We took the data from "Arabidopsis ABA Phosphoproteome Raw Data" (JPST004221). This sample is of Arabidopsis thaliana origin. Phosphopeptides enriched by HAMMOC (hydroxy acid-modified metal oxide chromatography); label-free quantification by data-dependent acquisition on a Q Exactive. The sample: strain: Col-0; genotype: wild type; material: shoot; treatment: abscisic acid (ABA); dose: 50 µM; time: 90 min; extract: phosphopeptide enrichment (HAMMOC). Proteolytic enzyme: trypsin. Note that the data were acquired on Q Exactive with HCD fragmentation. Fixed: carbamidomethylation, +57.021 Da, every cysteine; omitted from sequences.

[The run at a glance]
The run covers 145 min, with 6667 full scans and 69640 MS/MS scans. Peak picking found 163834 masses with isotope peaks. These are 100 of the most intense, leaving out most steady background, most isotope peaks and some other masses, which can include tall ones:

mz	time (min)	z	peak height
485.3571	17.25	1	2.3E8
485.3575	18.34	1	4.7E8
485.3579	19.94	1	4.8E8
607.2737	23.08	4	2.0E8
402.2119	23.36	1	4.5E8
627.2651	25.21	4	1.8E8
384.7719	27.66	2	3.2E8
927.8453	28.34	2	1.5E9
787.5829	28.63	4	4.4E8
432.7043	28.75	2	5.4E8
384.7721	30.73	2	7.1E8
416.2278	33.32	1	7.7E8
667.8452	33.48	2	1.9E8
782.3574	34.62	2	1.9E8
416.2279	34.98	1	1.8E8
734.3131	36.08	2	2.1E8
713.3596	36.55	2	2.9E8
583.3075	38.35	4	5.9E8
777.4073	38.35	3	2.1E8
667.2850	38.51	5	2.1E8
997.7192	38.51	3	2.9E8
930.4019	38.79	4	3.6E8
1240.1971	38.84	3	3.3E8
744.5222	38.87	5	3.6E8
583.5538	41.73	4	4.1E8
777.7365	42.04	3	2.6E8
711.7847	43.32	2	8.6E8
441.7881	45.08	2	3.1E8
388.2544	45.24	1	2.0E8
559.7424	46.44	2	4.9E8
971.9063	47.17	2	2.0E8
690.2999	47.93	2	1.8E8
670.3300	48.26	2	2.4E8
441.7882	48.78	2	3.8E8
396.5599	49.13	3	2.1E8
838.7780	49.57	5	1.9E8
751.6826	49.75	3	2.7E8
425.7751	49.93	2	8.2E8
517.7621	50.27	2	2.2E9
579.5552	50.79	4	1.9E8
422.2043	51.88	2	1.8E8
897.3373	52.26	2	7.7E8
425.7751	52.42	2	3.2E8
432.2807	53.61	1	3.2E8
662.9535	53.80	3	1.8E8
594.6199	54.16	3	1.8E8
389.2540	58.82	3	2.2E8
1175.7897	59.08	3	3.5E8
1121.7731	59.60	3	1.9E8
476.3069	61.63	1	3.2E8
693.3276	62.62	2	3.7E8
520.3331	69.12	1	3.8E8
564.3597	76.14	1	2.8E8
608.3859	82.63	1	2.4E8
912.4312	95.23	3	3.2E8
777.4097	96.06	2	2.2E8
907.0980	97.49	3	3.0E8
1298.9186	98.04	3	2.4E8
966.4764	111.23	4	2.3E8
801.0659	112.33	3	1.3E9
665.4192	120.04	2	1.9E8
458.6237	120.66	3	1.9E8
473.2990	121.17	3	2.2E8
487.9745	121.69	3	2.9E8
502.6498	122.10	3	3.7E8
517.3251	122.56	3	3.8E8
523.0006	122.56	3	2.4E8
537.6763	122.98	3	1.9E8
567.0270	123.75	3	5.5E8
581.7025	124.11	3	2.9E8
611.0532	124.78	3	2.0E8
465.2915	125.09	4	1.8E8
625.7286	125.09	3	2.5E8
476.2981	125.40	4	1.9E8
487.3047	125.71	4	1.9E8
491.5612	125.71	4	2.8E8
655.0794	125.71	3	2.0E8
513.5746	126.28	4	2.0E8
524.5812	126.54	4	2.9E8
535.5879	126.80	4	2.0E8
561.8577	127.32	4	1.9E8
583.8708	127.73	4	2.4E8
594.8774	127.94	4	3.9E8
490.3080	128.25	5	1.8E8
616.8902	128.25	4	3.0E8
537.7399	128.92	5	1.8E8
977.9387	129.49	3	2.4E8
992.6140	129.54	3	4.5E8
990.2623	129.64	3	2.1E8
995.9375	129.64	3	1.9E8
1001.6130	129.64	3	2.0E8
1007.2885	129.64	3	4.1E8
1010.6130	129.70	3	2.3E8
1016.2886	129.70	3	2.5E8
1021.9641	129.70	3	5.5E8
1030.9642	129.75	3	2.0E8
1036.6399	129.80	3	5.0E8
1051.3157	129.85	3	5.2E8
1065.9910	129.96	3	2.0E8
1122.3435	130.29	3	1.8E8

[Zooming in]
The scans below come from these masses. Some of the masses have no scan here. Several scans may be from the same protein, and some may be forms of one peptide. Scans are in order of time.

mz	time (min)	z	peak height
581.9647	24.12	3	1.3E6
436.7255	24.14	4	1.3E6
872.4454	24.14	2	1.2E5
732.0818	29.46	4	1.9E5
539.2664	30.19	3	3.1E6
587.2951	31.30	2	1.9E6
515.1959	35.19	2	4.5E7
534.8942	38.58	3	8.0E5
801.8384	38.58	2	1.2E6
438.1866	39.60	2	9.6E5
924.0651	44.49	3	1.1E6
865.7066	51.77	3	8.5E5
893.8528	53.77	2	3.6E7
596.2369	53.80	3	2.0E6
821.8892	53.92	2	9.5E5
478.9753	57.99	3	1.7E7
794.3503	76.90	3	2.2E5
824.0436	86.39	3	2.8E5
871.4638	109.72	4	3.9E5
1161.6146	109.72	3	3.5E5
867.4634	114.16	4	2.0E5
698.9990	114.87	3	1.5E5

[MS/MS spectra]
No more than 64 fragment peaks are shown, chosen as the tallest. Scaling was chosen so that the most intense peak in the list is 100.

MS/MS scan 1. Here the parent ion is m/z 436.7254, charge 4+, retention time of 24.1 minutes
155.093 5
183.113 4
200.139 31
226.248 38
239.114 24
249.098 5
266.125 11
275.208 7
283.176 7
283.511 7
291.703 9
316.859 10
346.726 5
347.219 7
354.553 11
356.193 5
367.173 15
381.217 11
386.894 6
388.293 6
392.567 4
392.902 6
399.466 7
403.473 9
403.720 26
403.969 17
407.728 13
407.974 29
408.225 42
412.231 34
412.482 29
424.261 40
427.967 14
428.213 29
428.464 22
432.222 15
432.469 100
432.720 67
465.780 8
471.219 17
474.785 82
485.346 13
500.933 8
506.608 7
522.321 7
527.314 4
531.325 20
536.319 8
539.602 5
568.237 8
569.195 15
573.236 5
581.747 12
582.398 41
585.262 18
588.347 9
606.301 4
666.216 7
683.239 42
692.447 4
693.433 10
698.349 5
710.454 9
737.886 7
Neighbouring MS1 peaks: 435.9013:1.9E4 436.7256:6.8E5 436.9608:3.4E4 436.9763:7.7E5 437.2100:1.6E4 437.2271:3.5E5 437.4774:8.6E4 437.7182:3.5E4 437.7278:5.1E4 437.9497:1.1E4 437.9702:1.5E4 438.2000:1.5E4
Fragment matches:
432.469  precursor-NH3++++
474.785  y8++
432.720  precursor-NH3++++ M+1
683.239  b6
582.398  y5
424.261  y7++
412.231  precursor-H3PO4++++
200.139  b2
412.482  precursor-H3PO4++++ M+1
239.114  int(TH)
531.325  y9++
585.262  b6-H3PO4
471.219  b5-H3PO4
569.195  b5
432.222  precursor-H2O++++
367.173  int(THQ)
485.346  y4
581.747  b10++
266.125  int(HQ)
354.553  y9+++
316.859  y8+++
693.433  y6-NH3
588.347  y10++
710.454  y6
291.703  y5++
465.780  y8-H2O++
275.208  y2
283.511  y7+++ M+1
347.219  y6-NH3++
522.321  y9-H2O++
283.176  y7+++
666.216  b6-NH3
388.293  y3
392.902  y10+++ M+1
356.193  b4-H3PO4
698.349  b7-H3PO4
573.236  b10-NH3++
392.567  y10+++
183.113  b2-NH3
Interpretation: KAS[+79.9663]SDNLTHQPPLKK 0.75; else KASS[+79.9663]DNLTHQPPLKK 0.25
Too few site-determining ions to place the modification firmly.

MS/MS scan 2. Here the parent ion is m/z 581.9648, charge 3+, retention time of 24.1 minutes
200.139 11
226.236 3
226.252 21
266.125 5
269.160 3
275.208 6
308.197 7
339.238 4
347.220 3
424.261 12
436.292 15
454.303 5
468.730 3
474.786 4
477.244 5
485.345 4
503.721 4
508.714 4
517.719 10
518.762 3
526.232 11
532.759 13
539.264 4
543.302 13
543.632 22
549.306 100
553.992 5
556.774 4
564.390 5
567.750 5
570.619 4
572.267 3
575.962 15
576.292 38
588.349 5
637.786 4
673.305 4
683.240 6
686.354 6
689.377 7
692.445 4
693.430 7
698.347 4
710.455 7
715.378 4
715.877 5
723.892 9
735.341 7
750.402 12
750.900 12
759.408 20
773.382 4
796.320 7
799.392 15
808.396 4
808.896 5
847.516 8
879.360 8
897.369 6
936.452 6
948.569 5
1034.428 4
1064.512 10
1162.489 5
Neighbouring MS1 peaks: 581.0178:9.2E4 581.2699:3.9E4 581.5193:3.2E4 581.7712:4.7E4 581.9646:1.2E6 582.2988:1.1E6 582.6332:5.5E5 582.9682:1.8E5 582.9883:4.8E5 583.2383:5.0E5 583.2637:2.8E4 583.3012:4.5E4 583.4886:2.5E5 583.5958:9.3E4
Fragment matches:
549.306  precursor-H3PO4+++
576.292  precursor-NH3+++
759.408  y14-H3PO4++
436.292  int(PPLK)
799.392  b14++
575.962  precursor-H2O+++
532.759  b10-H3PO4++
750.900  b14-H3PO4++ M+1
424.261  y7++
750.402  b14-H3PO4++
200.139  b2
517.719  b9++
1064.512  b10-H3PO4
723.892  y13-H3PO4++
847.516  y7
879.360  b8-H2O
693.430  y6-NH3
735.341  b13++
796.320  b7
689.377  y12++
710.455  y6
308.197  int(PPL)
686.354  b13-H3PO4++
683.240  b6
936.452  b9-H3PO4
275.208  y2
897.369  b8
1162.489  b10
588.349  y10++
808.896  y14++ M+1
266.125  int(HQ)
948.569  y8
808.396  y14++
508.714  b9-H2O++
339.238  int(PLK)
474.786  y8++
485.345  y4
539.264  y14+++
1034.428  b9
698.347  b7-H3PO4
468.730  b9-H3PO4++
269.160  b3-H3PO4
347.220  y6-NH3++
Interpretation: KAS[+79.9663]SDNLTHQPPLKK 0.90; else KASS[+79.9663]DNLTHQPPLKK 0.10
Too few site-determining ions to place the modification firmly.

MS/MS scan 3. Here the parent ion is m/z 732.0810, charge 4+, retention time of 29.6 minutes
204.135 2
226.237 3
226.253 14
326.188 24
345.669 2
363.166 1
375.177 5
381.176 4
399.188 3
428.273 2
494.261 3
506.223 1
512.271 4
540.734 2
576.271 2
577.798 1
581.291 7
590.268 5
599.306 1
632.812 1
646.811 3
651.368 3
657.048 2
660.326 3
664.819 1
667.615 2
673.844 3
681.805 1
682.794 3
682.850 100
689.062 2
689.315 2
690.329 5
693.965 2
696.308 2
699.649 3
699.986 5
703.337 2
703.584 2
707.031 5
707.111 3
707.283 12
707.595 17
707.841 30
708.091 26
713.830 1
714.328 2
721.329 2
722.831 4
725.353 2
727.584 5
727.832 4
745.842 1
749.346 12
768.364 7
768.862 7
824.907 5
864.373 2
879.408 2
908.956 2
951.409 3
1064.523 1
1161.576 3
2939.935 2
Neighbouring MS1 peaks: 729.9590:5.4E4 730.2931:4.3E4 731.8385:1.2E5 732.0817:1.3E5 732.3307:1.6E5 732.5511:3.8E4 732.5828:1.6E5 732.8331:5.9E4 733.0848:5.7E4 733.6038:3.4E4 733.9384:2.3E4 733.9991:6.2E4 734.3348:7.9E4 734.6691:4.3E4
Fragment matches: -
Interpretation: no confident match

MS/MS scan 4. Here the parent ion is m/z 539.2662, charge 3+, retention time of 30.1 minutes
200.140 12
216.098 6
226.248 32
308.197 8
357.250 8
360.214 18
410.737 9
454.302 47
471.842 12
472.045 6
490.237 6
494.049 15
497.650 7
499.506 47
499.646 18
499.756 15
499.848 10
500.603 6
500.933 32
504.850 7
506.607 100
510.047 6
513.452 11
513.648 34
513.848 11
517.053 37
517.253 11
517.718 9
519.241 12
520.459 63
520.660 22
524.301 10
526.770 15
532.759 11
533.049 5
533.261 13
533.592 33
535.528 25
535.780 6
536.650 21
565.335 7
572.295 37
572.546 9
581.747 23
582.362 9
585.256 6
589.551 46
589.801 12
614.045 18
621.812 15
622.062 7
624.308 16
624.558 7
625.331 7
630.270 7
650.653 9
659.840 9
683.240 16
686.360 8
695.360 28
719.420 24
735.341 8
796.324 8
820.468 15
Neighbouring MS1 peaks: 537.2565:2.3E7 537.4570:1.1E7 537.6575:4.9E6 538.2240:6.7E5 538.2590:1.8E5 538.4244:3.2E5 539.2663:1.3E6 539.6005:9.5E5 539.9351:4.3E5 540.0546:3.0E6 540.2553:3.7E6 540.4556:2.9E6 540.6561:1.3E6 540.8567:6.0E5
Against scan 2, the neutral mass is about 128.10 Da lighter. The peaks in common include that scan's b2, b6, b7, b9++ and b13++. Shifted by that mass, divided by the ion's charge: scan 2's y4 to 357.250 (y3 here), y6 to 582.362 (y5 here), y7 to 719.420 (y6 here), y7++ to 360.214 (y6++ here), y8 to 820.468 (y7 here).
Fragment matches:
506.607  precursor-H3PO4+++
454.302  y4
533.592  precursor-NH3+++
695.360  y13-H3PO4++
719.420  y6
581.747  b10++
360.214  y6++
683.240  b6
820.468  y7
533.261  precursor-H2O+++
200.140  b2
532.759  b10-H3PO4++
524.301  y9++
582.362  y5
659.840  y12-H3PO4++
410.737  y7++
517.718  b9++
796.324  b7
308.197  int(PPL)
735.341  b13++
686.360  b13-H3PO4++
357.250  y3
630.270  b11++
625.331  y11++
565.335  y5-NH3
Interpretation: KAS[+79.9663]SDNLTHQPPLK 0.85; else KASS[+79.9663]DNLTHQPPLK 0.10
Too few site-determining ions to place the modification firmly.

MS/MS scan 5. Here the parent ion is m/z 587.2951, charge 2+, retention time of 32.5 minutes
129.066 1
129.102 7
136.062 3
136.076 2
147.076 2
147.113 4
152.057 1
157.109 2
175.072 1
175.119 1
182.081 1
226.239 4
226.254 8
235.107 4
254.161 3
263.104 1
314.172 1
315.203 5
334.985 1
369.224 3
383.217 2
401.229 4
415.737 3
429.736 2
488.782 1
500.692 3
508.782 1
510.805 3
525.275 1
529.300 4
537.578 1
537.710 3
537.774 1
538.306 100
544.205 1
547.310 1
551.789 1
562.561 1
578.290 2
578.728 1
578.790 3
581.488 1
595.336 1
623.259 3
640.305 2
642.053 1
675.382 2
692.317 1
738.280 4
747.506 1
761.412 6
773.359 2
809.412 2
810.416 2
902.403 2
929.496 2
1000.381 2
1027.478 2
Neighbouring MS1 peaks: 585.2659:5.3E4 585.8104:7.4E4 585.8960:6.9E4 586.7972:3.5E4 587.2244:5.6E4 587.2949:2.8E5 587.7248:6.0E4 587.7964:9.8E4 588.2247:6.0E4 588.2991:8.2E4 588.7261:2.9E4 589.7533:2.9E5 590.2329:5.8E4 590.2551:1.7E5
Fragment matches:
538.306  precursor-H3PO4++
129.102  y1-H2O
761.412  b7-H3PO4
315.203  y3
147.113  y1
401.229  b3
254.161  b2
675.382  y7-H3PO4
429.736  b8-H3PO4++
578.290  precursor-H2O++
773.359  y7
383.217  b3-H2O
929.496  b9-H3PO4
1027.478  b9
595.336  b5
Interpretation: RPFPPPS[+79.9663]PAK 0.99

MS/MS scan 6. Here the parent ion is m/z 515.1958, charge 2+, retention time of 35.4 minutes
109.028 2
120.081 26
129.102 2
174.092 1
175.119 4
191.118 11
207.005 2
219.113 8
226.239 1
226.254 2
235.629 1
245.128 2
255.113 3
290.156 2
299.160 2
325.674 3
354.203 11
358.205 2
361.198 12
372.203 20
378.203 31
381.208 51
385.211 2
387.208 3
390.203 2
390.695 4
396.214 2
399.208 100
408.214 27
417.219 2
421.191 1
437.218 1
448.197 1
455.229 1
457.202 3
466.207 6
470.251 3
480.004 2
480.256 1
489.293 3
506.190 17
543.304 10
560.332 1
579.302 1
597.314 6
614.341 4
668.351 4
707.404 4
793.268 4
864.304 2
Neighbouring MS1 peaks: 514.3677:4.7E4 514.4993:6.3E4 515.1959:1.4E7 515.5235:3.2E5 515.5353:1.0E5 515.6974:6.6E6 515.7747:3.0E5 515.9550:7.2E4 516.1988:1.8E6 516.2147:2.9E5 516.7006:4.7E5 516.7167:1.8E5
Fragment matches: -
Interpretation: unidentified

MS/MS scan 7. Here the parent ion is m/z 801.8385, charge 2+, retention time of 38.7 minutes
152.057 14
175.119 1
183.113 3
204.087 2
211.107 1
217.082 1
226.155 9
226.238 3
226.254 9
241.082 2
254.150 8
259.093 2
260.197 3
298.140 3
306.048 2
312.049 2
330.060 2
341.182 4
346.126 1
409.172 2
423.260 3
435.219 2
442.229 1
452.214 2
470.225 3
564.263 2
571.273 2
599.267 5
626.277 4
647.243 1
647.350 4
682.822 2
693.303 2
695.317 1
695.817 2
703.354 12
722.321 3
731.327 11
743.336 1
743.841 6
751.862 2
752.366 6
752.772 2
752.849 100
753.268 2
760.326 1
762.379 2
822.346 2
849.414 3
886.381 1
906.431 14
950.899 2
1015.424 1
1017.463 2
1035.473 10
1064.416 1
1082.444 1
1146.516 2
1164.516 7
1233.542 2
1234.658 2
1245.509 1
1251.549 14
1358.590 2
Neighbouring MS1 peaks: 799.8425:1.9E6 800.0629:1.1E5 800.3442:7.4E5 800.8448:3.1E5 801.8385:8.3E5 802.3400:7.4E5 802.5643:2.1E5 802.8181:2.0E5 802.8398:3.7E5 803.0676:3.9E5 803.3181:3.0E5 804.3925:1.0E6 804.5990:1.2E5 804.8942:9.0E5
Fragment matches:
752.849  precursor-H3PO4++
1251.549  y11
906.431  y8
1035.473  y9
254.150  b3-H3PO4
1164.516  y10
599.267  b6-H3PO4
626.277  y11++
647.350  y5
341.182  b4-H3PO4
260.197  y2
849.414  y7
423.260  y3
470.225  b5-H3PO4
1017.463  y9-H2O
682.822  y12++
259.093  int(EE)
1233.542  y11-H2O
762.379  y6
1146.516  y10-H2O
241.082  int(EE-H2O)
1358.590  b13-H3PO4
1245.509  b12-H3PO4
217.082  int(SE)
346.126  int(SEE)
1082.444  b11-H3PO4
Interpretation: AS[+79.9663]ISEEGSDSHYLK 0.99

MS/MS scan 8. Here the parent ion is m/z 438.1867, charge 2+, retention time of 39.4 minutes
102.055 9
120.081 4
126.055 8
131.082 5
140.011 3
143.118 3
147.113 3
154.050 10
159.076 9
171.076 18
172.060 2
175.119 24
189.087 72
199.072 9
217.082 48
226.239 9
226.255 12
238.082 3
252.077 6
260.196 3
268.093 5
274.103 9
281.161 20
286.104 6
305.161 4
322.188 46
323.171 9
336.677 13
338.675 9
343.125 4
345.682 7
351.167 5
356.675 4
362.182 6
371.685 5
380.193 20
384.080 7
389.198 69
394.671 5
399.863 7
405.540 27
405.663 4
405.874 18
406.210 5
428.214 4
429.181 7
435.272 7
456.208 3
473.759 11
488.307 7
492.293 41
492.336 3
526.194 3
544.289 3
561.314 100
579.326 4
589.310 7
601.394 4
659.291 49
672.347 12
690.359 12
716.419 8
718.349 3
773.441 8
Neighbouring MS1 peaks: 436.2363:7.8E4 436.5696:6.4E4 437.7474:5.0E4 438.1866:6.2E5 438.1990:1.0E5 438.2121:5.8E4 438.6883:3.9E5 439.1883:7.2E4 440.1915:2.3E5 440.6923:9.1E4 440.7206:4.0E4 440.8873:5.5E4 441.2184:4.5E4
Fragment matches:
561.314  y5-H3PO4
189.087  a2
389.198  precursor-H3PO4++
659.291  y5
217.082  b2
322.188  y2
492.293  y4
175.119  y1
281.161  y5-H3PO4++
690.359  y6-H3PO4
199.072  b2-H2O
102.055  imm(E)
435.272  y3
345.682  y6-H3PO4++
429.181  precursor-H2O++
384.080  b3
286.104  b3-H3PO4
394.671  y6++
305.161  y2-NH3
343.125  b4-H3PO4
120.081  imm(F)
456.208  b5-H3PO4
Interpretation: SES[+79.9663]GIFR 0.99

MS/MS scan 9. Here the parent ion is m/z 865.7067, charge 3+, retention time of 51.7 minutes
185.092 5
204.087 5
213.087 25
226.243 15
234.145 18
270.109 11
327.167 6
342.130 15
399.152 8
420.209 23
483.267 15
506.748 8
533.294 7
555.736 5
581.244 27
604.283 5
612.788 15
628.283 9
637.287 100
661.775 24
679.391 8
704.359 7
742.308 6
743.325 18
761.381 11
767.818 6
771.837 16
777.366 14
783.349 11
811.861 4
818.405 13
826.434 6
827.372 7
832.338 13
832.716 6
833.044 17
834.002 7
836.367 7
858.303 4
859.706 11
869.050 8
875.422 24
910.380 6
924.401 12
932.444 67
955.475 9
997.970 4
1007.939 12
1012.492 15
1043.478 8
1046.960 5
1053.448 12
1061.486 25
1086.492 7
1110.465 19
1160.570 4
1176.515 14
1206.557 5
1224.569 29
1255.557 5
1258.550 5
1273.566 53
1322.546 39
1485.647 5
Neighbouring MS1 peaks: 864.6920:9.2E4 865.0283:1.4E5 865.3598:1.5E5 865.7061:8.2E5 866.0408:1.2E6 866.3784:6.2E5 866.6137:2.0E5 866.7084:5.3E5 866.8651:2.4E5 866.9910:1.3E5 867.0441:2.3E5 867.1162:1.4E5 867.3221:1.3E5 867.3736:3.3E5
Fragment matches:
637.287  y14++
932.444  y11
1273.566  y14
1322.546  b12
1224.569  b12-H3PO4
581.244  b5
213.087  int(PD)
1061.486  y12
875.422  y10
661.775  b12++
420.209  y4
1110.465  b10
234.145  y2
743.325  y16++
833.044  precursor-H3PO4+++
771.837  y17++
483.267  b5-H3PO4
612.788  b12-H3PO4++
1012.492  b10-H3PO4
342.130  int(PDE)
1176.515  y13
777.366  b7
832.338  b15++
818.405  y9
1007.939  y21++
1053.448  b9
924.401  b8
783.349  b15-H3PO4++
761.381  y8
859.706  precursor-H2O+++
270.109  int(GPD)
628.283  y14-H2O++
955.475  b9-H3PO4
399.152  int(EGPD)
679.391  b7-H3PO4
506.748  b10-H3PO4++
1043.478  y12-H2O
704.359  y7
533.294  y5
767.818  b14++
327.167  b4-H3PO4
1255.557  y14-H2O
185.092  int(PD-CO)
1485.647  y16
555.736  b10++
1258.550  b12-CH4SO
811.861  b16-H3PO4++
Interpretation: SGS[+79.9663]LRPVM[+15.9949]EGPDPDEGGGGGNIGESK 0.60; else S[+79.9663]GSLRPVM[+15.9949]EGPDPDEGGGGGNIGESK 0.40
Too few site-determining ions to place the modification firmly.

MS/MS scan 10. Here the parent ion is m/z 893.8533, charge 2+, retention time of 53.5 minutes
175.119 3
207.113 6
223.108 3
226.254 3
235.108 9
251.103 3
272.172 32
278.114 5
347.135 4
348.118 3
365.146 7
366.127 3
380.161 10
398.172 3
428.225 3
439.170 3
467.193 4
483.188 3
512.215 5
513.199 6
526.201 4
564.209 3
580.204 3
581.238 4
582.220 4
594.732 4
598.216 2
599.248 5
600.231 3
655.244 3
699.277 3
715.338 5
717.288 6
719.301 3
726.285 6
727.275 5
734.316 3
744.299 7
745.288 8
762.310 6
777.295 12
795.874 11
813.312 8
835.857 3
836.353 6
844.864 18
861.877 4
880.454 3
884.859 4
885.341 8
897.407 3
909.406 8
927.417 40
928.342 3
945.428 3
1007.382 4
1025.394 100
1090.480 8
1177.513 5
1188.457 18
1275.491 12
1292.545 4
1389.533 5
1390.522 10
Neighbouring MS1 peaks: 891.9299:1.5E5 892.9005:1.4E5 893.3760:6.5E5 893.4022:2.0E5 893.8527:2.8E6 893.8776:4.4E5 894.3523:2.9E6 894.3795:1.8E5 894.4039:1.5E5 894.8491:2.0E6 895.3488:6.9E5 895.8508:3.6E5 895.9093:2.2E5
Fragment matches:
1025.394  y9
927.417  y9-H3PO4
272.172  y2
844.864  precursor-H3PO4++
1188.457  y10
1275.491  y11
380.161  b3-H2O
235.108  b2
745.288  b6-NH3
885.341  precursor-NH3++
1090.480  y10-H3PO4
813.312  y7
365.146  int(SYN)
744.299  b6-H2O
207.113  a2
762.310  b6
513.199  y9++
726.285  y6
278.114  int(YN)
1389.533  y12
512.215  b4
1177.513  y11-H3PO4
715.338  y7-H3PO4
599.248  b5
581.238  b5-H2O
347.135  int(SYN-H2O)
526.201  y4
594.732  y10++
582.220  b5-NH3
1007.382  y9-H2O
655.244  y5
251.103  int(SY)
734.316  a6
398.172  b3
439.170  y3
223.108  int(SY-CO)
428.225  y4-H3PO4
175.119  y1
928.342  y8
Interpretation: FSYNSYPDSAESS[+79.9663]PR 0.98

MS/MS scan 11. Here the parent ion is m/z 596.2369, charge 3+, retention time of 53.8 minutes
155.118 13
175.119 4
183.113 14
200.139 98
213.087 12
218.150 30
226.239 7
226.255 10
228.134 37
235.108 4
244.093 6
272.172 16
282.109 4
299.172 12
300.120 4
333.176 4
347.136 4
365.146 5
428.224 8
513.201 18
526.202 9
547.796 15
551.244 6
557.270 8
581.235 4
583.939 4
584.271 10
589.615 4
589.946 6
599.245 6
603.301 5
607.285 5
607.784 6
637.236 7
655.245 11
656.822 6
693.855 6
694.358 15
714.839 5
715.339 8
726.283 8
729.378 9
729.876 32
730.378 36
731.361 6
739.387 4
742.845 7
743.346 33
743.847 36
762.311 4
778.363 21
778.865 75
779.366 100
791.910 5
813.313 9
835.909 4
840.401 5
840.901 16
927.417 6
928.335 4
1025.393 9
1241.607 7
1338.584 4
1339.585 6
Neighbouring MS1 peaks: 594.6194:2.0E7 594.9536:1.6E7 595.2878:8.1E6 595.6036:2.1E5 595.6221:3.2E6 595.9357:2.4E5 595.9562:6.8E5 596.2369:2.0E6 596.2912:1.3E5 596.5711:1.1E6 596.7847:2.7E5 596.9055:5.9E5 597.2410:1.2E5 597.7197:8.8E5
Same neutral mass as scan 10, at another charge and at about the same time. Recurring here: scan 10's y2, y4, y5, y6, y7, y8, y9 and y9++.
Fragment matches:
513.201  y9++
272.172  y2
655.245  y5
813.313  y7
526.202  y4
1025.393  y9
715.339  y7-H3PO4
726.283  y6
557.270  y5-H3PO4
428.224  y4-H3PO4
637.236  y5-H2O
599.245  b5
927.417  y9-H3PO4
928.335  y8
581.235  b5-H2O
175.119  y1
762.311  b6
235.108  b2
Interpretation: FSYNSYPDSAESS[+79.9663]PR 0.85; else FSYNSYPDSAES[+79.9663]SPR 0.15
Too few site-determining ions to place the modification firmly.

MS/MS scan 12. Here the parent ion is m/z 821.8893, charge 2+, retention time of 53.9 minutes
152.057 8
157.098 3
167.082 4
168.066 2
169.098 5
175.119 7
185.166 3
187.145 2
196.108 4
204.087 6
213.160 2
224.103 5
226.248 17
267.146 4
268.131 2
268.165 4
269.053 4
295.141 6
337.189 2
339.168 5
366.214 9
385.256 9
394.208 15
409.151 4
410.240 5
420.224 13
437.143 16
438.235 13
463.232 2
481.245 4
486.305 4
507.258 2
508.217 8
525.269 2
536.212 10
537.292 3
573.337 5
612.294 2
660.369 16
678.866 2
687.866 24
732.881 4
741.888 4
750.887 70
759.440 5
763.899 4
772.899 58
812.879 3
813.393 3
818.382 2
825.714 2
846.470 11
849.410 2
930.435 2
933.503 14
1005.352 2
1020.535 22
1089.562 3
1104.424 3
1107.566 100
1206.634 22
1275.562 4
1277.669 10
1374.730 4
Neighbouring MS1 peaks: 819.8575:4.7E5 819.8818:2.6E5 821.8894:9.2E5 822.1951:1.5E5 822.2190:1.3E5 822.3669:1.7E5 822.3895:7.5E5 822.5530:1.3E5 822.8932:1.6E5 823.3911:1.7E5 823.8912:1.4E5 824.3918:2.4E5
Fragment matches:
1107.566  y11
772.899  precursor-H3PO4++
687.866  y14++
1206.634  y12
1020.535  y10
437.143  b4
660.369  y6
933.503  y9
438.235  b5-H3PO4
846.470  y8
536.212  b5
1277.669  y13
385.256  y3
508.217  a5
175.119  y1
339.168  b4-H3PO4
169.098  int(PA)
759.440  y7
573.337  y5
268.165  int(PAV)
1374.730  y14
269.053  b2
486.305  y4
409.151  a4
812.879  precursor-H2O++
1089.562  y11-H2O
612.294  b7-H3PO4
525.269  b6-H3PO4
678.866  y14-H2O++
268.131  b3-H3PO4
Interpretation: TS[+79.9663]PAVSSSSVSSTPLR 0.85; else T[+79.9663]SPAVSSSSVSSTPLR 0.15
Too few site-determining ions to place the modification firmly.

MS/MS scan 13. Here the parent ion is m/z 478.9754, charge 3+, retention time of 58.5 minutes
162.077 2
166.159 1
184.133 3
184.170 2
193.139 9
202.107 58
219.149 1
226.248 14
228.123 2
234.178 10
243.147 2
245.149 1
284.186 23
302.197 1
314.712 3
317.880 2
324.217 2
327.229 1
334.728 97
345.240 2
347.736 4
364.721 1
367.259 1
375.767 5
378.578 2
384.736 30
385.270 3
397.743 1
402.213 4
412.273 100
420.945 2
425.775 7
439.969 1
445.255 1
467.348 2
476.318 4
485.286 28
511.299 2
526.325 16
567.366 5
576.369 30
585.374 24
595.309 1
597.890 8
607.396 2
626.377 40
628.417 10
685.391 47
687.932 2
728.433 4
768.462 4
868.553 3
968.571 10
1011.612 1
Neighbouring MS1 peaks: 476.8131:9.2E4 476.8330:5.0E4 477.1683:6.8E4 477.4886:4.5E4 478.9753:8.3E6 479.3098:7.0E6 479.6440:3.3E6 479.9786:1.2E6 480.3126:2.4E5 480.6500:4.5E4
Fragment matches: -
Interpretation: unidentified

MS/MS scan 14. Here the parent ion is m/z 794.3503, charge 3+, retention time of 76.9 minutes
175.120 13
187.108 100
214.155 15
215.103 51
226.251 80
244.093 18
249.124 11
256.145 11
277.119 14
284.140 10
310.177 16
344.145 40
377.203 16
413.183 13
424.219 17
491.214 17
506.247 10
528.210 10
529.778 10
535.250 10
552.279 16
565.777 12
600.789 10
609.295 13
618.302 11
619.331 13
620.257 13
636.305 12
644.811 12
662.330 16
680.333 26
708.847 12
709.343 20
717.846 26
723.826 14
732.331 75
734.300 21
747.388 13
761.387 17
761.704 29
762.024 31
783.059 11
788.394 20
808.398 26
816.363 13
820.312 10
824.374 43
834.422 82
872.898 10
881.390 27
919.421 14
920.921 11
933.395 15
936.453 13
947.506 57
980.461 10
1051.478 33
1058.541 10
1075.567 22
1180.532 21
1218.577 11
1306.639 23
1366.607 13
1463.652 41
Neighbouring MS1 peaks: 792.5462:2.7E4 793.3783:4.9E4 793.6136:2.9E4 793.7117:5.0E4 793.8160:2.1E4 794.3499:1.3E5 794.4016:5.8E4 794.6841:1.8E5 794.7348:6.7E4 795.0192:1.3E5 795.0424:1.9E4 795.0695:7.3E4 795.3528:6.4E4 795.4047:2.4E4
Fragment matches:
187.108  a2
732.331  y11++
215.103  b2
824.374  y13++
1463.652  y11
344.145  b3
1051.478  y8
881.390  y14++
808.398  y6
680.333  y5
1180.532  y9
734.300  b6
244.093  int(EN)
424.219  y3
491.214  b4
552.279  y4
310.177  y2
919.421  y7-NH3
723.826  y11-NH3++
277.119  int(EF)
413.183  int(PWE)
620.257  b5
936.453  y7
1366.607  y10
249.124  int(EF-CO)
256.145  int(PW-CO)
535.250  y4-NH3
528.210  int(PWED)
284.140  int(PW)
Interpretation: DVEFENPSPWEDQQQQNYK 0.99

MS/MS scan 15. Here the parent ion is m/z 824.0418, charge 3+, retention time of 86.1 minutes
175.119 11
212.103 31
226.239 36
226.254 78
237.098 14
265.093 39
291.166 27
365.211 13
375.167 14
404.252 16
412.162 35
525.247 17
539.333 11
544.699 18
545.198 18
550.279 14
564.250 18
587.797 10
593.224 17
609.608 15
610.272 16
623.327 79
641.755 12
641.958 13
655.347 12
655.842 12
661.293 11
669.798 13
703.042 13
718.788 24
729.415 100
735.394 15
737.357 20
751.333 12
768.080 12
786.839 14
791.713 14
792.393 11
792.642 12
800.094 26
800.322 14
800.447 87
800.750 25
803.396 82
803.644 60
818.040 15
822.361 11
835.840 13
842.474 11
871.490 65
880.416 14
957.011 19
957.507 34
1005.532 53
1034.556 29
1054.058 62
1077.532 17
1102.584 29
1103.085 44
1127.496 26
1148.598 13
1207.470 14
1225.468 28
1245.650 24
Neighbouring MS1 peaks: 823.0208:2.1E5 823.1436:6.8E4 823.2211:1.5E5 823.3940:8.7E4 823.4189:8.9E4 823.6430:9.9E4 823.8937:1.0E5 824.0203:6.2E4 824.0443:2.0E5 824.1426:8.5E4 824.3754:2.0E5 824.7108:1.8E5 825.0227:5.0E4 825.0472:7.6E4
Fragment matches: -
Interpretation: unassigned

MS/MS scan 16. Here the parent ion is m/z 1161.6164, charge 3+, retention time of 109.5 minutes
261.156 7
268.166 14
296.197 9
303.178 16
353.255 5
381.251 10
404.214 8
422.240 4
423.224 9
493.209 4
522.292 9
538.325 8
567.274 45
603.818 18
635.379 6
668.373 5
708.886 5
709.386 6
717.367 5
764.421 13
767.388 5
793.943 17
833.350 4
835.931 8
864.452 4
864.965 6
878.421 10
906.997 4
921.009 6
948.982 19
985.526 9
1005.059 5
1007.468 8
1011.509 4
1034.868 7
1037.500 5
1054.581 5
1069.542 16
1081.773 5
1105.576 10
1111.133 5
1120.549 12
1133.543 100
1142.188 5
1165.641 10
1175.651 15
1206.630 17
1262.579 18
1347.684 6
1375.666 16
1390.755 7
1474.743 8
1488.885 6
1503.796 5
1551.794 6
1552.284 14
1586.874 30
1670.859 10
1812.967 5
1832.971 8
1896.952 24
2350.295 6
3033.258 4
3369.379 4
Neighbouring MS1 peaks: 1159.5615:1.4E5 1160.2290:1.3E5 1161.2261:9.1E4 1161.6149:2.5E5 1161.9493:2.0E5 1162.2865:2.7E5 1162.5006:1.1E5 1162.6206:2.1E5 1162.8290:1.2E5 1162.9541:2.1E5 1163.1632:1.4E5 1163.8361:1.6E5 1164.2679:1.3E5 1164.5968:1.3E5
Fragment matches:
1133.543  y9
567.274  y9++
1586.874  b15
1896.952  y16
948.982  y16++
1262.579  y10
793.943  b15++
1069.542  y9-CH4SO
1375.666  y11
303.178  y2
1175.651  b22++
268.166  b3
1552.284  y27++ M+1
1670.859  y14
381.251  b4
1165.641  b11
522.292  int(PEPVV)
423.224  int(PVPE)
296.197  int(PVV)
835.931  y14++
538.325  int(PVVLE)
1474.743  y12
1390.755  b13
635.379  int(PEPVVL)
1488.885  b15-H3PO4
2350.295  b22
1551.794  y27++
353.255  a4
1054.581  b20++
1111.133  b21++
1005.059  b19++
1812.967  b17
906.997  b17++
422.240  int(VPQP)
Interpretation: VAPIPPS[+79.9663]PVKVPQPVPEPVVLEPPQM[+15.9949]FVDQR 0.90

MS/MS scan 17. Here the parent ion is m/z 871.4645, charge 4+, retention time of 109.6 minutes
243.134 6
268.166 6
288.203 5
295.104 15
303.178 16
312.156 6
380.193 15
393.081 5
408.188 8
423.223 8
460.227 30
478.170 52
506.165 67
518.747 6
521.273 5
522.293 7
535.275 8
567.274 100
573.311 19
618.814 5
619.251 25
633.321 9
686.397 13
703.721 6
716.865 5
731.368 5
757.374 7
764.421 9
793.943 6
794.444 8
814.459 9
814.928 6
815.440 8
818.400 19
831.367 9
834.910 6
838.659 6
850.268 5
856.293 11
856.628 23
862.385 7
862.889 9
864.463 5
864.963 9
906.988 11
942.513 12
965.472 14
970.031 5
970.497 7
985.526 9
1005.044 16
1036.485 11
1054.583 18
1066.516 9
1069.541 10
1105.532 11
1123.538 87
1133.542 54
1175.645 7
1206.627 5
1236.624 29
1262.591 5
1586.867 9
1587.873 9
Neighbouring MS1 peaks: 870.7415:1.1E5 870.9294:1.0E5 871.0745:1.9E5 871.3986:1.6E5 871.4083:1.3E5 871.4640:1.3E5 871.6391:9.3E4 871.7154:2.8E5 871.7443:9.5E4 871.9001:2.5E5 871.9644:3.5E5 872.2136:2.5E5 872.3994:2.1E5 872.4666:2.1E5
The same neutral mass as scan 16, in a different charge state and at about the same time. Recurring here: that scan's b17++, b19++, b20++, b22++, y2, y9, y9++ and y10.
Fragment matches:
567.274  y9++
1133.542  y9
1054.583  b20++
303.178  y2
1005.044  b19++
1036.485  y8
906.988  b17++
1069.541  y9-CH4SO
1587.873  b15 M+1
1586.867  b15
535.275  y9-CH4SO++
423.223  int(PVPE)
794.444  b15++ M+1
1175.645  b22++
522.293  int(PEPVV)
268.166  b3
518.747  y8++
793.943  b15++
1262.591  y10
Interpretation: VAPIPPS[+79.9663]PVKVPQPVPEPVVLEPPQM[+15.9949]FVDQR 0.90

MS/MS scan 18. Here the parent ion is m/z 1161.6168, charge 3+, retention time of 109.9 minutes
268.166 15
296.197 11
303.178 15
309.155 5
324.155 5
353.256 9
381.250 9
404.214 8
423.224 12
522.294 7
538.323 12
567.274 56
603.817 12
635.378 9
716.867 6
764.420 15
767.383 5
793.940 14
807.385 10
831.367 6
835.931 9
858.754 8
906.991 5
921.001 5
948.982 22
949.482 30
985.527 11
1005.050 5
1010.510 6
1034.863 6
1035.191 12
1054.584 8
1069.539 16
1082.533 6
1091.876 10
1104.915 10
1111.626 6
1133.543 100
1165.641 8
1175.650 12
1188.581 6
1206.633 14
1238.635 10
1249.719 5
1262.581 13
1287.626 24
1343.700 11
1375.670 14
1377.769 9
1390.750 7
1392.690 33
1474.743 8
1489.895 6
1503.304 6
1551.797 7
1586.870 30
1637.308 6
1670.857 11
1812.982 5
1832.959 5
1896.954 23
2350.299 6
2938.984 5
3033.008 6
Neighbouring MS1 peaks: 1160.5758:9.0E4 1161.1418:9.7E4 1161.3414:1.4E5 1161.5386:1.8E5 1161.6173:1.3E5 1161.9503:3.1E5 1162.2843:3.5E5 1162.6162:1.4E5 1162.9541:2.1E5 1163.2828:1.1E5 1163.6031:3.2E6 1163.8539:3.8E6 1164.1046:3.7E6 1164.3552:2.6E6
Same neutral mass as scan 17, in a different charge state and at about the same time. The peaks in common include that scan's b17++, b19++, b20++, b22++, y2, y9, y9++ and y10.
Fragment matches:
1133.543  y9
567.274  y9++
949.482  y16++ M+1
1586.870  b15
1896.954  y16
948.982  y16++
1069.539  y9-CH4SO
303.178  y2
268.166  b3
1375.670  y11
793.940  b15++
1262.581  y10
423.224  int(PVPE)
1175.650  b22++
538.323  int(PVVLE)
1670.857  y14
296.197  int(PVV)
1104.915  y29+++
353.256  a4
635.378  int(PEPVVL)
381.250  b4
835.931  y14++
1165.641  b11
1474.743  y12
1054.584  b20++
1390.750  b13
522.294  int(PEPVV)
1551.797  y27++
2350.299  b22
906.991  b17++
1005.050  b19++
1832.959  y16-CH4SO
1812.982  b17
324.155  int(PEP)
Interpretation: VAPIPPS[+79.9663]PVKVPQPVPEPVVLEPPQM[+15.9949]FVDQR 0.90

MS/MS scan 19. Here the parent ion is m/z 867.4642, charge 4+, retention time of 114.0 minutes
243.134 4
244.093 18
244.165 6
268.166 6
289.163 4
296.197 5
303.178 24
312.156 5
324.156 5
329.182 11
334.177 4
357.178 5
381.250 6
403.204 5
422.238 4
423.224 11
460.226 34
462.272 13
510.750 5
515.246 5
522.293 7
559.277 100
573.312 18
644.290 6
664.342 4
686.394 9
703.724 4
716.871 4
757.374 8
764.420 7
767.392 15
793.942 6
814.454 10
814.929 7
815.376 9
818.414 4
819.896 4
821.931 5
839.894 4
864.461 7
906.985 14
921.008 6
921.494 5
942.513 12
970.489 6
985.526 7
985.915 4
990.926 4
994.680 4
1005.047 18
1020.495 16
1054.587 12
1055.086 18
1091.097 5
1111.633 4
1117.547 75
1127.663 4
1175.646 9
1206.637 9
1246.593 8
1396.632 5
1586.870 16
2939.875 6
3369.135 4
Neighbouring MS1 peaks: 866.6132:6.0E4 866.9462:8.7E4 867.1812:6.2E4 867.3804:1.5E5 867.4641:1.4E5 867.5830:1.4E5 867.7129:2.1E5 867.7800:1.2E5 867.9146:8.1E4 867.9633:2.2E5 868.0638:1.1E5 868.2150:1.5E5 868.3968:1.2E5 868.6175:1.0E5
Relative to scan 16, the neutral mass is about 16.00 Da lighter. Shared peaks include scan 16's b4, b15, b15++, b17++, b19++, b20++, b22++ and y2. Moved by the same mass, divided by the ion's charge: that scan's y9 to 1117.547, y9++ to 559.277, y10 to 1246.593.
Fragment matches:
559.277  y9++
1117.547  y9
303.178  y2
1005.047  b19++
244.093  int(DQ)
1055.086  b20++ M+1
1586.870  b15
1020.495  y8
906.985  b17++
1054.587  b20++
423.224  int(PVPE)
1175.646  b22++
1246.593  y10
522.293  int(PEPVV)
381.250  b4
268.166  b3
793.942  b15++
296.197  int(PVV)
510.750  y8++
324.156  int(PEP)
243.134  int(LE)
664.342  y5
422.238  int(VPQP)
Interpretation: VAPIPPS[+79.9663]PVKVPQPVPEPVVLEPPQMFVDQR 0.90

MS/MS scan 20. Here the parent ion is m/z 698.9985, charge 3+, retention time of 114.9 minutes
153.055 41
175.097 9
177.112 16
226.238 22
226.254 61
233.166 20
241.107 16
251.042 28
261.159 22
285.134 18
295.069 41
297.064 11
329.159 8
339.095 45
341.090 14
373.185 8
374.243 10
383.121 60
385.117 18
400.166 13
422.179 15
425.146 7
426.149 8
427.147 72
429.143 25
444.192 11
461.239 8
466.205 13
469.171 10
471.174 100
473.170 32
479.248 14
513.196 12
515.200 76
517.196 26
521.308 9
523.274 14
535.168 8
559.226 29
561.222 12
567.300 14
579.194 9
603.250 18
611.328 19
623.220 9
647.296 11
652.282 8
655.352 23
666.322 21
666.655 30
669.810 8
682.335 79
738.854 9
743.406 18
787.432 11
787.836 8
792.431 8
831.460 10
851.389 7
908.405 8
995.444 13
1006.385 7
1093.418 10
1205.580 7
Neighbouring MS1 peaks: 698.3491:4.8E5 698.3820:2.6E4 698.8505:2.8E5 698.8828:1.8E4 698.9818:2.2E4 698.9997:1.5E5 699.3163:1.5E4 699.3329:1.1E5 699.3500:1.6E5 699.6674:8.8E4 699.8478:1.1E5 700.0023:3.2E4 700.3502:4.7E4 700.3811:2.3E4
Fragment matches:
261.159  b2
233.166  a2
995.444  y11-H3PO4
647.296  y7-H3PO4
1093.418  y11
374.243  b3
521.308  b4
738.854  y16-H3PO4++
792.431  b7
652.282  y13++
908.405  y10-H3PO4
787.836  y16++
1205.580  y13-H3PO4
851.389  y9-H3PO4
1006.385  y10
Interpretation: LFLFPSSPISGGFGSEGS[+79.9663]TK 0.35; else LFLFPSSPISGGFGS[+79.9663]EGSTK 0.30; else LFLFPSSPISGGFGSEGST[+79.9663]K 0.20
Too few site-determining ions to place the modification firmly.

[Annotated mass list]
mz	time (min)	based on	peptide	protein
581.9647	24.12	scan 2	KAS[+79.9663]SDNLTHQPPLKK (site uncertain)	isocitrate dehydrogenase (NADP(+)) (A0A7G2E0U0)
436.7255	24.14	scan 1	KAS[+79.9663]SDNLTHQPPLKK (site uncertain)	isocitrate dehydrogenase (NADP(+)) (A0A7G2E0U0)
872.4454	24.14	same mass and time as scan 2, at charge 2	KAS[+79.9663]SDNLTHQPPLKK (site uncertain)	isocitrate dehydrogenase (NADP(+)) (A0A7G2E0U0)
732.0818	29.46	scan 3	no label	-
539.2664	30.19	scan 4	KAS[+79.9663]SDNLTHQPPLK (site uncertain)	isocitrate dehydrogenase (NADP(+)) (A0A7G2E0U0)
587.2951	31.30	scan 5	RPFPPPS[+79.9663]PAK	CRK7 (or a close relative)
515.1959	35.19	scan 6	no label	-
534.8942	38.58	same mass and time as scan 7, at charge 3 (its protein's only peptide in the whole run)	AS[+79.9663]ISEEGSDSHYLK	At4g14930 (Q8LAM2) (rests on one peptide)
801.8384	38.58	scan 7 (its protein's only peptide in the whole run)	AS[+79.9663]ISEEGSDSHYLK	At4g14930 (Q8LAM2) (rests on one peptide)
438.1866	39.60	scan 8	SES[+79.9663]GIFR	CRK7
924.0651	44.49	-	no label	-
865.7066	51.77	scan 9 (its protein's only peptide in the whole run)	SGS[+79.9663]LRPVM[+15.9949]EGPDPDEGGGGGNIGESK (site uncertain)	BDR4 (rests on one peptide)
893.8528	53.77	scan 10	FSYNSYPDSAESS[+79.9663]PR	Gb|AAD14519.1 (Q9LXC6)
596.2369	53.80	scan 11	FSYNSYPDSAESS[+79.9663]PR (site uncertain)	Gb|AAD14519.1 (Q9LXC6)
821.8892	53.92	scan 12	TS[+79.9663]PAVSSSSVSSTPLR (site uncertain)	CRK7
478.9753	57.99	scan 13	no label	-
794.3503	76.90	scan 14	DVEFENPSPWEDQQQQNYK	Gb|AAD14519.1 (Q9LXC6)
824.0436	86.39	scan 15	no label	-
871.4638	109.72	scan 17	VAPIPPS[+79.9663]PVKVPQPVPEPVVLEPPQM[+15.9949]FVDQR	Gb|AAD14519.1 (Q9LXC6)
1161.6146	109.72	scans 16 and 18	VAPIPPS[+79.9663]PVKVPQPVPEPVVLEPPQM[+15.9949]FVDQR	Gb|AAD14519.1 (Q9LXC6)
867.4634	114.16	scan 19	VAPIPPS[+79.9663]PVKVPQPVPEPVVLEPPQMFVDQR	Gb|AAD14519.1 (Q9LXC6)
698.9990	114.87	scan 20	LFLFPSSPISGGFGSEGS[+79.9663]TK (site uncertain)	Gb|AAD14519.1 (Q9LXC6)

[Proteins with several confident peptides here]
- Scans 1, 2 and 4: 2 peptides of isocitrate dehydrogenase (NADP(+)) (AT9943_LOCUS3897, A0A7G2E0U0). These scans cover residues 1542-1556 of its 1637 residues.
- Scans 5, 8 and 12: 3 peptides of CDPK-related kinase 7 (CRK7, Q9LET1). These scans cover residues 52-67, 71-80 and 332-338 of its 577 residues. 1 of the peptides could also come from a close relative.
- Scans 10, 11, 14, 16, 17, 18, 19 and 20: 4 peptides of Gb|AAD14519.1 (At5g09620, Q9LXC6). These scans cover residues 4-18, 21-39, 142-161 and 196-226 of its 531 residues.